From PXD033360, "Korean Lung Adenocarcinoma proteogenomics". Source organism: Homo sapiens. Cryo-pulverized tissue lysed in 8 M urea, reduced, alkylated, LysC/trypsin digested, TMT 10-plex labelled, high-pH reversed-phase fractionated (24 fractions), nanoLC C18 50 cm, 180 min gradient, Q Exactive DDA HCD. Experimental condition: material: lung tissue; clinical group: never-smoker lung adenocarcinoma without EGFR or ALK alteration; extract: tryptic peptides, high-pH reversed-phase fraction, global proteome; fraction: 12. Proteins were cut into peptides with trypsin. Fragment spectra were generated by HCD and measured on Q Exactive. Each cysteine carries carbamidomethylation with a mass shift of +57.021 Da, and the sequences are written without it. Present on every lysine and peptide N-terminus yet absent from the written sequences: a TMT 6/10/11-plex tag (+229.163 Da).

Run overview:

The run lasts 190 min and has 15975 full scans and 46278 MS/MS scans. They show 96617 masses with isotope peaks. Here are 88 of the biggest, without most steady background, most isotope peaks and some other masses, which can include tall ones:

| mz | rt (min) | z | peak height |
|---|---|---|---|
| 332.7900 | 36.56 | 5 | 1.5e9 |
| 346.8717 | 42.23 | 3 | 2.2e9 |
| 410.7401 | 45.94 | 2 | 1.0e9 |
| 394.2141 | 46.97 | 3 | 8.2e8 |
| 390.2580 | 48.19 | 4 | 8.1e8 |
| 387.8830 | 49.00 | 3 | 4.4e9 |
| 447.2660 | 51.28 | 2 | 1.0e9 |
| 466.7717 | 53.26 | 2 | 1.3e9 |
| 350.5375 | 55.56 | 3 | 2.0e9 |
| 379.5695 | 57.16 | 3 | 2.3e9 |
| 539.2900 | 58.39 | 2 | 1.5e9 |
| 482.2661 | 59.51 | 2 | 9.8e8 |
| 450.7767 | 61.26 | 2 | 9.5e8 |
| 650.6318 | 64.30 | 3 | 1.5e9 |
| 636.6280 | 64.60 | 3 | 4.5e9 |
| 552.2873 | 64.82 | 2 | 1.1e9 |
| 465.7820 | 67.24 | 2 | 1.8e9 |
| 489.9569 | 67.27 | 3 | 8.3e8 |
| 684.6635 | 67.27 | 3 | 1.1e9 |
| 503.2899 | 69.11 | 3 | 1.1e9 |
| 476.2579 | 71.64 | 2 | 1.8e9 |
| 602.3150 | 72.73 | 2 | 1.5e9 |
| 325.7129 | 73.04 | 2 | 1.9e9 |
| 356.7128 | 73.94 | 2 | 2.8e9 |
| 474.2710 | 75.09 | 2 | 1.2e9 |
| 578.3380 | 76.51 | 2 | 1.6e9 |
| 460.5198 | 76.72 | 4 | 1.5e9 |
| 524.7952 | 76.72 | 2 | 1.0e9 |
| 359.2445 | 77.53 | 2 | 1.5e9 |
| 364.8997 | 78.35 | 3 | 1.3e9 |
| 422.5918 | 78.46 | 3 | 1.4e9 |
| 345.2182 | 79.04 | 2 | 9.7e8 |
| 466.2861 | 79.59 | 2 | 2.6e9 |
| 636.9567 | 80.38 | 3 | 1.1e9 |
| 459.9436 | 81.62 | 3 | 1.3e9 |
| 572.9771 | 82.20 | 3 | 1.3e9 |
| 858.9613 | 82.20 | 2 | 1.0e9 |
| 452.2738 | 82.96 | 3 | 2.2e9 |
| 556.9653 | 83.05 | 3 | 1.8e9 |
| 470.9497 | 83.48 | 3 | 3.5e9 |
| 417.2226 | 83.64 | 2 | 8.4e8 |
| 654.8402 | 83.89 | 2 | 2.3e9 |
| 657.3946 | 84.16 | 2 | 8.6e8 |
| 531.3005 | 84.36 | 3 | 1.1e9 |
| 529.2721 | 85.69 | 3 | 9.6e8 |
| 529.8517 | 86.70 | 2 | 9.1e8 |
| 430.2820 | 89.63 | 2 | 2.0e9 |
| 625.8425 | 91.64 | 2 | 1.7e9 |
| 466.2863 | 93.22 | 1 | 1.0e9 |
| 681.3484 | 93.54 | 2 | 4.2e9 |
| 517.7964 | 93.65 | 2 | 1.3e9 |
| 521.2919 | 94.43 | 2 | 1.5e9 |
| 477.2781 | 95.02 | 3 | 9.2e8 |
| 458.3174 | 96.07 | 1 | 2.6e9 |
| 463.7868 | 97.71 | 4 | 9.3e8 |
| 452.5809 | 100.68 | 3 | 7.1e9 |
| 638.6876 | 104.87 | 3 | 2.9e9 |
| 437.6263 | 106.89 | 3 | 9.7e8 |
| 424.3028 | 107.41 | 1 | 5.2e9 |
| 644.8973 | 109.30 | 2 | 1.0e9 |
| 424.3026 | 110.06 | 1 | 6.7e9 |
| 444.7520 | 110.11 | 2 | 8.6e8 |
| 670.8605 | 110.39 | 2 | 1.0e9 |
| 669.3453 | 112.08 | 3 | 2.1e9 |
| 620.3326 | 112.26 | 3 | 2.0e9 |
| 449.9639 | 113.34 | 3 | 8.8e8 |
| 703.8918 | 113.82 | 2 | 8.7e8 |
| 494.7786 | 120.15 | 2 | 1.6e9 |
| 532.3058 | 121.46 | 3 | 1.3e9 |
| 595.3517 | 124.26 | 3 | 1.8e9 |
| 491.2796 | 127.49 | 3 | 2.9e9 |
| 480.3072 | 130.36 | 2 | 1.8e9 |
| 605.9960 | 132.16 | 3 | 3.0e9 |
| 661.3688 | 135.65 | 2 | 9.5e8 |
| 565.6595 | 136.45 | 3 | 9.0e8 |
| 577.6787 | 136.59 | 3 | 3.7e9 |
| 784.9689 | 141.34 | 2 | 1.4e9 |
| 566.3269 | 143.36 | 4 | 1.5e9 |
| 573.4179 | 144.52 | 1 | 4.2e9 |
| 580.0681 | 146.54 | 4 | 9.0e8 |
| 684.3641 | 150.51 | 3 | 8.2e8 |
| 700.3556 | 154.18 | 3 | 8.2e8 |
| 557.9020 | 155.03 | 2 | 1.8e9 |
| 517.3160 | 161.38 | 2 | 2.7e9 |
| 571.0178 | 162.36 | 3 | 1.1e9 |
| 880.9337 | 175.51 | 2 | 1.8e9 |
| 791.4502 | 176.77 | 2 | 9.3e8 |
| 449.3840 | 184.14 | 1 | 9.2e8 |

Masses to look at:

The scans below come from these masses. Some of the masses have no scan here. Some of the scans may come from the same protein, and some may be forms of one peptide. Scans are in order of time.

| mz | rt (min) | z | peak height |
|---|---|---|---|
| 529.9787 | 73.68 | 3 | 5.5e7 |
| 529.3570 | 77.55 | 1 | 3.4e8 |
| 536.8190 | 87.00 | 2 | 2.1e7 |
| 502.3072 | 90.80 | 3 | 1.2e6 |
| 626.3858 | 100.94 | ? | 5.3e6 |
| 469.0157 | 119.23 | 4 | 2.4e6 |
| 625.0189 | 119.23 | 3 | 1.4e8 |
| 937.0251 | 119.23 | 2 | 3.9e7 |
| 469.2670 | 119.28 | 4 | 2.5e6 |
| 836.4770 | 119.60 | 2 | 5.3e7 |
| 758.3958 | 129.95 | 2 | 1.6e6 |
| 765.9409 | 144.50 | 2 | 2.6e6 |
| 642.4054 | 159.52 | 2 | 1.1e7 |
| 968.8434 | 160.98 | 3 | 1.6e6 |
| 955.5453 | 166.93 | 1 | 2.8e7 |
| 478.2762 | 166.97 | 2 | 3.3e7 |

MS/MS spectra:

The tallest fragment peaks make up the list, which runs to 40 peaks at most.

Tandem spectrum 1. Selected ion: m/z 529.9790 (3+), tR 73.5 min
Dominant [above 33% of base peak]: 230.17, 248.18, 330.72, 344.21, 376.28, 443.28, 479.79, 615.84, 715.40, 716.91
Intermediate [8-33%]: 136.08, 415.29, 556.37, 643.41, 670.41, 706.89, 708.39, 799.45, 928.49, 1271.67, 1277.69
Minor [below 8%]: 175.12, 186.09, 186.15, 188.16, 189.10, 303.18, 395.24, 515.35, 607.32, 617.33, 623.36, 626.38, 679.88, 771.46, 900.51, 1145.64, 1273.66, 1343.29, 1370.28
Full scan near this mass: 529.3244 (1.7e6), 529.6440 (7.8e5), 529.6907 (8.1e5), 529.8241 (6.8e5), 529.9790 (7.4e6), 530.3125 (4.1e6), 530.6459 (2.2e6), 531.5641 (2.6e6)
Matched peaks: y1+ at 376.28; y3++ at 330.72; y4++ at 395.24; y7+ at 1145.64; b1+ at 344.21; b2+ at 443.28; b3+ at 556.37; b4+ at 670.41; b5+ at 799.45; b6+ at 928.49; y2-NH3+ at 515.35; y3-NH3+ at 643.41; y5-H2O+ at 900.51; a2+ at 415.29; a5+ at 771.46; whole tag at 230.17
Candidate sequences:
1. NVLNEEQRK (prob. 0.99)
Source protein: Catalase (CAT, P04040)

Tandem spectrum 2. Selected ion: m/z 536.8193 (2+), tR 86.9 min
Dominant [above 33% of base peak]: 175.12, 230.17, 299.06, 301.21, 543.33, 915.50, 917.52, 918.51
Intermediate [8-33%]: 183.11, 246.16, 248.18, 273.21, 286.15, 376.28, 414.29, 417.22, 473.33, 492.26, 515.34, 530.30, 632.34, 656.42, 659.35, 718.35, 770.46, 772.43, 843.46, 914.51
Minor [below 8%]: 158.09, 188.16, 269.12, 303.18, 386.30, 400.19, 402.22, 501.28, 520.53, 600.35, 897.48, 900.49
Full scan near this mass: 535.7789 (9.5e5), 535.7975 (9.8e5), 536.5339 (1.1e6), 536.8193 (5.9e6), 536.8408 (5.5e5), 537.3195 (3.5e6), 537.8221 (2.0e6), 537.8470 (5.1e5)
Matched peaks: y1+ at 175.12; y2+ at 303.18; y3+ at 417.22; y4+ at 530.30; y5+ at 659.35; y6+ at 772.43; b1+ at 301.21; b2+ at 414.29; b3+ at 543.33; b4+ at 656.42; b5+ at 770.46; y1-NH3+ at 158.09; y2-NH3+ at 286.15; y3-NH3+ at 400.19; a1+ at 273.21; a2+ at 386.30; a3+ at 515.34; whole tag at 230.17
Candidate sequences:
1. ALELNQR (prob. 0.99)
Source protein: Superkiller complex protein 3 (SKIC3, Q6PGP7) (or a close relative)

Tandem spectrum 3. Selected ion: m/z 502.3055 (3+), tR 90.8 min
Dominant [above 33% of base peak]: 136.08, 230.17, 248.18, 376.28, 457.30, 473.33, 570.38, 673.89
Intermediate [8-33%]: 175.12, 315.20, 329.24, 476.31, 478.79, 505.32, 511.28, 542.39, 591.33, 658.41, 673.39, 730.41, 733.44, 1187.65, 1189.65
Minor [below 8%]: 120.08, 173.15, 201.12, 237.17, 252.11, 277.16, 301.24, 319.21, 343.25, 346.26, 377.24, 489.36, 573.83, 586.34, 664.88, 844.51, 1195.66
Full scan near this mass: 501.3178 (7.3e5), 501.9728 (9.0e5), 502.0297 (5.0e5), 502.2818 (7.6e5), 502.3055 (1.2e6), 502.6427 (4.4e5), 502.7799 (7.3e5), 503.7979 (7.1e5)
Matched peaks: y1+ at 376.28; y2+ at 473.33; y2++ at 237.17; y4+ at 658.41; y6++ at 457.30; b1+ at 377.24; b2+ at 476.31; b3+ at 591.33; b4-NH3+ at 730.41; imm(F) at 120.08; whole tag at 230.17
Candidate sequences:
1. FVDRVANPK picked at isotope +1 (prob. 0.99)
Source protein: Double-strand break repair protein MRE11 (MRE11, P49959)

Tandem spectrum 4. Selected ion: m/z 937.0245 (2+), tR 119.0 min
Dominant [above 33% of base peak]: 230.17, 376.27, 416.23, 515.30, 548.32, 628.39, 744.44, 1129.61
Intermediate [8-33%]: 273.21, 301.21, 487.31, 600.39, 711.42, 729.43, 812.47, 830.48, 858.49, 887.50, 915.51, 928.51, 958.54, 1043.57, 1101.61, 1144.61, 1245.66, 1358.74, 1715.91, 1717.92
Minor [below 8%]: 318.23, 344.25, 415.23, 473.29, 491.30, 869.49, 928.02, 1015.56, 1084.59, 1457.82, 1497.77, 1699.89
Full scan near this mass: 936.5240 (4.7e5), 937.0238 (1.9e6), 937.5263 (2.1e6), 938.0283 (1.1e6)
Matched peaks: y1+ at 376.27; y2+ at 491.30; y3+ at 548.32; y5+ at 744.44; y6+ at 858.49; y7+ at 915.51; y9+ at 1043.57; y10+ at 1144.61; y11+ at 1245.66; y12+ at 1358.74; y13+ at 1457.82; b1+ at 301.21; b2+ at 416.23; b3+ at 515.30; b4+ at 628.39; b5+ at 729.43; b6+ at 830.48; b7+ at 887.50; b8+ at 958.54; b9+ at 1015.56; b10+ at 1129.61; b14+ at 1497.77; y2-H2O+ at 473.29; b5-H2O+ at 711.42; b6-H2O+ at 812.47; b7-H2O+ at 869.49; a1+ at 273.21; a3+ at 487.31; a4+ at 600.39; a10+ at 1101.61; parent-H2O++ at 928.02; parent-NH3++ at 928.51; whole tag at 230.17
Candidate sequences:
1. ADVLTTGAGNPVGDK (prob. 0.99)
Source protein: Catalase (CAT, P04040)

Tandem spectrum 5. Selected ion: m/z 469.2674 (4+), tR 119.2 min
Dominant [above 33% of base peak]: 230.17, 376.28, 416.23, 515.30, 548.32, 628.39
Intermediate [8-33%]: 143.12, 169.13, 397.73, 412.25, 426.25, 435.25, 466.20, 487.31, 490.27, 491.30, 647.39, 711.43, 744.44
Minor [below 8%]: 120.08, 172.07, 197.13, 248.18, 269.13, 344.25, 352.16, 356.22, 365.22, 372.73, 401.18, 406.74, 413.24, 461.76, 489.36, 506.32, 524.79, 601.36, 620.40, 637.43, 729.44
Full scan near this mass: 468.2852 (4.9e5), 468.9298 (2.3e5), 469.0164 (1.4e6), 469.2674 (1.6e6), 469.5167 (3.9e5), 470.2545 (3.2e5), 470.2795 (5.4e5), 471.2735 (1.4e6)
Matched peaks: y1+ at 376.28; y2+ at 491.30; y3+ at 548.32; y4+ at 647.39; y5+ at 744.44; y5++ at 372.73; b2+ at 416.23; b3+ at 515.30; b4+ at 628.39; b5+ at 729.44; b5-H2O+ at 711.43; a3+ at 487.31; int. PV-CO at 169.13; int. GN at 172.07; int. PV at 197.13; int. GNP at 269.13; whole tag at 230.17
Candidate sequences:
1. ADVLTTGAGNPVGDK picked at isotope +1 (prob. 0.99)
Source protein: Catalase (CAT, P04040)

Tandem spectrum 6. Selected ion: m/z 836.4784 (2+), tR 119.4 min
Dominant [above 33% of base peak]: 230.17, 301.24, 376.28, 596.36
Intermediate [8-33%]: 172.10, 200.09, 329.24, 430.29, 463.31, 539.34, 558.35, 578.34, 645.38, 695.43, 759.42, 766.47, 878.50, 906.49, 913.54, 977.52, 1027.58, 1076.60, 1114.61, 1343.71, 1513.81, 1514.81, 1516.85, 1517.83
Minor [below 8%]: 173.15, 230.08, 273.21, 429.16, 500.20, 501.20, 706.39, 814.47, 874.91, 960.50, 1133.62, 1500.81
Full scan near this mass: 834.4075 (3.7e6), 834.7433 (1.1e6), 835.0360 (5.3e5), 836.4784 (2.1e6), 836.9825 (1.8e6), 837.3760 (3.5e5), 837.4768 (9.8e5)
Matched peaks: y1+ at 376.28; y2+ at 539.34; y3+ at 596.36; y4+ at 695.43; y5+ at 766.47; y6+ at 913.54; y7+ at 1027.58; y8+ at 1114.61; y10+ at 1343.71; b1+ at 329.24; b2+ at 430.29; b3+ at 558.35; b4+ at 645.38; b5+ at 759.42; b6+ at 906.49; b7+ at 977.52; b8+ at 1076.60; b9+ at 1133.62; b7-NH3+ at 960.50; a1+ at 301.24; a6+ at 878.50; whole tag at 230.17
Candidate sequences:
1. VTQSNFAVGYK (prob. 0.99)
Source protein: Non-selective voltage-gated ion channel VDAC1 (VDAC1, P21796)

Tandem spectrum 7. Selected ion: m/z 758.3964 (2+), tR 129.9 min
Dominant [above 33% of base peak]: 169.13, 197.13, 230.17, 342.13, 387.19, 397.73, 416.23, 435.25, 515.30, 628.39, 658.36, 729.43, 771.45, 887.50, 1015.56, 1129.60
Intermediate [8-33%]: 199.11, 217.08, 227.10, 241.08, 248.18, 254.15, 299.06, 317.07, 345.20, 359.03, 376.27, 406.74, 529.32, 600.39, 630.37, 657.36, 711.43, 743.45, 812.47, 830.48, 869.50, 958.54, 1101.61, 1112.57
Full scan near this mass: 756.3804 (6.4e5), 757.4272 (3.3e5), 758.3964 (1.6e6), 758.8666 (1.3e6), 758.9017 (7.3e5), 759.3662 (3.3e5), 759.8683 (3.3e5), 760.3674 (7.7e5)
Relative to scan 4, the neutral mass is about 357.26 Da lighter. Recurring here: scan 4's b3+, b4+, b5+, b6+, b7+, b8+, b9+ and b10+. Moved by the same mass: scan 4's y5+ to 387.19 (y4+ here).
Matched peaks: y4+ at 387.19; b2+ at 416.23; b3+ at 515.30; b4+ at 628.39; b5+ at 729.43; b6+ at 830.48; b7+ at 887.50; b8+ at 958.54; b9+ at 1015.56; b10+ at 1129.60; b5-H2O+ at 711.43; b6-H2O+ at 812.47; b7-H2O+ at 869.50; b10-NH3+ at 1112.57; a4+ at 600.39; a10+ at 1101.61; int. PV-CO at 169.13; int. PV at 197.13; int. PVG at 254.15; whole tag at 230.17
Candidate sequences:
1. ADVLTTGAGNPVGD (prob. 0.99)
Source protein: Catalase (CAT, P04040)

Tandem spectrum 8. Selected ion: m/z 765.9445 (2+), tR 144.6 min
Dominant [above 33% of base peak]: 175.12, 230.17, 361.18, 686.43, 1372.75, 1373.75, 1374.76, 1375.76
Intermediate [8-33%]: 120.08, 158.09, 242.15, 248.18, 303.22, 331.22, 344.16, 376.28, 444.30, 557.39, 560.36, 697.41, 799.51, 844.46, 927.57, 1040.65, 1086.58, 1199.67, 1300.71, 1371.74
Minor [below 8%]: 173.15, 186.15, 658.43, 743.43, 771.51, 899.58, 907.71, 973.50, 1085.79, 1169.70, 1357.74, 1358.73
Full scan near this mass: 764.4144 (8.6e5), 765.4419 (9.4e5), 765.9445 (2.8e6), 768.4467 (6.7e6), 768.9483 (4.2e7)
Matched peaks: y1+ at 175.12; y3+ at 361.18; y7+ at 844.46; y8+ at 973.50; y9+ at 1086.58; y10+ at 1199.67; b1+ at 331.22; b2+ at 444.30; b3+ at 557.39; b4+ at 686.43; b5+ at 799.51; b6+ at 927.57; b7+ at 1040.65; b8+ at 1169.70; y1-NH3+ at 158.09; y3-NH3+ at 344.16; a1+ at 303.22; a4+ at 658.43; a5+ at 771.51; a6+ at 899.58; int. LQ at 242.15; whole tag at 230.17
Candidate sequences:
1. TLLELQLEGER picked at isotope +1 (prob. 0.99)
Source protein: GRB10-interacting GYF protein 1 (GIGYF1, O75420)

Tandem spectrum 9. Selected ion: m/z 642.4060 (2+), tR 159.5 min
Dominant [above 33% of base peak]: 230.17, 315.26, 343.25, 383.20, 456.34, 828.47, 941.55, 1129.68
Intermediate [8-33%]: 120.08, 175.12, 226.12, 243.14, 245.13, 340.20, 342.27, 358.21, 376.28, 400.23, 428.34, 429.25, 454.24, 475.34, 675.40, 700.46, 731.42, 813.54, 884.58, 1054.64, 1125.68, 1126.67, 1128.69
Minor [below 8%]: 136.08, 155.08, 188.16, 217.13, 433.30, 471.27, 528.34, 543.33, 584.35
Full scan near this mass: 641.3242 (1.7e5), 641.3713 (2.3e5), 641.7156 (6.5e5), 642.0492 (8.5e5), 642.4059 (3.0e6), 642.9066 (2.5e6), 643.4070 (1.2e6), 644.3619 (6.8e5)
Matched peaks: y1+ at 175.12; y4+ at 400.23; y5+ at 471.27; y6+ at 584.35; y7+ at 731.42; y8+ at 828.47; y9+ at 941.55; b1+ at 343.25; b2+ at 456.34; b4+ at 700.46; b5+ at 813.54; b6+ at 884.58; y4-NH3+ at 383.20; y5-NH3+ at 454.24; a1+ at 315.26; a2+ at 428.34; int. PG at 155.08; int. PF-CO at 217.13; int. APG at 226.12; int. PF at 245.13; int. LPF at 358.21; int. PFLA at 429.25; imm(F) at 120.08; whole tag at 230.17
Candidate sequences:
1. LLPFLAPGAR (prob. 0.99)
Source protein: Protein HGH1 homolog (HGH1, Q9BTY7)

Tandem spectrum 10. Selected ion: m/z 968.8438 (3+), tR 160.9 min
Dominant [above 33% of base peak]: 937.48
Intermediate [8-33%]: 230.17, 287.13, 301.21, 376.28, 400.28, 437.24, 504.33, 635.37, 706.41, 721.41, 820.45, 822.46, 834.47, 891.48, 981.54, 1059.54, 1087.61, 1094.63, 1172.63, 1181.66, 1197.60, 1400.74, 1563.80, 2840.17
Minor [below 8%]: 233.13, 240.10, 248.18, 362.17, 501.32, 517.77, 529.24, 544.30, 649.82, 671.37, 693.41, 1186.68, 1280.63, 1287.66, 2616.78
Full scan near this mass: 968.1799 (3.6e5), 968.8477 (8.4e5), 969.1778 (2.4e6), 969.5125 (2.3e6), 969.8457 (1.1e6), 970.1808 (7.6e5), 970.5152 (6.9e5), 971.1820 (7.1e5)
Matched peaks: y10+ at 1059.54; y11+ at 1172.63; y12+ at 1287.66; y13+ at 1400.74; y14+ at 1563.80; b6+ at 820.45; b7+ at 891.48; b11++ at 671.37; b9-H2O+ at 1087.61; b10-H2O+ at 1186.68; whole tag at 230.17
Candidate sequences:
1. SMIASTAITVHYLDLSLNPSGEVTR (prob. 0.90)
Source protein: CD166 antigen (ALCAM, Q13740)

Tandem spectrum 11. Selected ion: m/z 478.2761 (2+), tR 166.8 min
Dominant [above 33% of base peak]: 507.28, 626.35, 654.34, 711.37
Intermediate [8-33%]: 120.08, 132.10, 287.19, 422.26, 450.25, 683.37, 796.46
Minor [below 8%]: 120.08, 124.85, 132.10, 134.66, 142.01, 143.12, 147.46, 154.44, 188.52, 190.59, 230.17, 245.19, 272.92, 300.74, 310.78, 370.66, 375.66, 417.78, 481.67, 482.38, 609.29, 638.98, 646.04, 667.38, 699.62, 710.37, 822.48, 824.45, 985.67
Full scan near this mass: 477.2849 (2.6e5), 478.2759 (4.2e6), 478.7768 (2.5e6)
Matched peaks: y1+ at 132.10; y2+ at 245.19; b1+ at 287.19; b2+ at 450.25; b3+ at 507.28; b4+ at 654.34; b5+ at 711.37; b6+ at 824.45; a2+ at 422.26; a4+ at 626.35; a5+ at 683.37; a6+ at 796.46; imm(F) at 120.08; whole tag at 230.17
Candidate sequences:
1. GYGFGLI (prob. 0.99)
Source protein: Non-selective voltage-gated ion channel VDAC1 (VDAC1, P21796)

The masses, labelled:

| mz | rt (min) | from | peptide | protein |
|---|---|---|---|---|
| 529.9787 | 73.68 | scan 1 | NVLNEEQRK | CAT |
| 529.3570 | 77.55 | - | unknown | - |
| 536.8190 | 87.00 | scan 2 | ALELNQR | SKIC3 (or a close relative) |
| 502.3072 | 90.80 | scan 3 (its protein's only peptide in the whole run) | FVDRVANPK picked at isotope +1 | MRE11 (rests on one peptide) |
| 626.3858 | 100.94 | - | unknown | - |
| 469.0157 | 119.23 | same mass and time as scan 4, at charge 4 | ADVLTTGAGNPVGDK | CAT |
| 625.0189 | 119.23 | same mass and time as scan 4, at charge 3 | ADVLTTGAGNPVGDK | CAT |
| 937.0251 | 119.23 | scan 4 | ADVLTTGAGNPVGDK | CAT |
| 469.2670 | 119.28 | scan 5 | ADVLTTGAGNPVGDK picked at isotope +1 | CAT |
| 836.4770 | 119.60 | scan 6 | VTQSNFAVGYK | VDAC1 |
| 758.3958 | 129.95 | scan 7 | ADVLTTGAGNPVGD | CAT |
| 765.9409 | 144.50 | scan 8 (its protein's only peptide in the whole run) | TLLELQLEGER picked at isotope +1 | GIGYF1 (rests on one peptide) |
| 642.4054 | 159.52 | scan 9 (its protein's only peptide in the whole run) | LLPFLAPGAR | HGH1 (rests on one peptide) |
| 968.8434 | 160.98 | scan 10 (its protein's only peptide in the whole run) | SMIASTAITVHYLDLSLNPSGEVTR | ALCAM (rests on one peptide) |
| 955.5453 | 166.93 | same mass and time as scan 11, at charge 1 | GYGFGLI | VDAC1 |
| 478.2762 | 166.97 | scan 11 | GYGFGLI | VDAC1 |

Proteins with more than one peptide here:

- Scans 1, 4, 5 and 7: 3 peptides of Catalase (CAT, P04040). These scans cover residues 24-38 and 449-457 of its 527 residues.
- Scans 6 and 11: 2 peptides of Non-selective voltage-gated ion channel VDAC1 (VDAC1, P21796). These scans cover residues 21-27 and 164-174 of its 283 residues.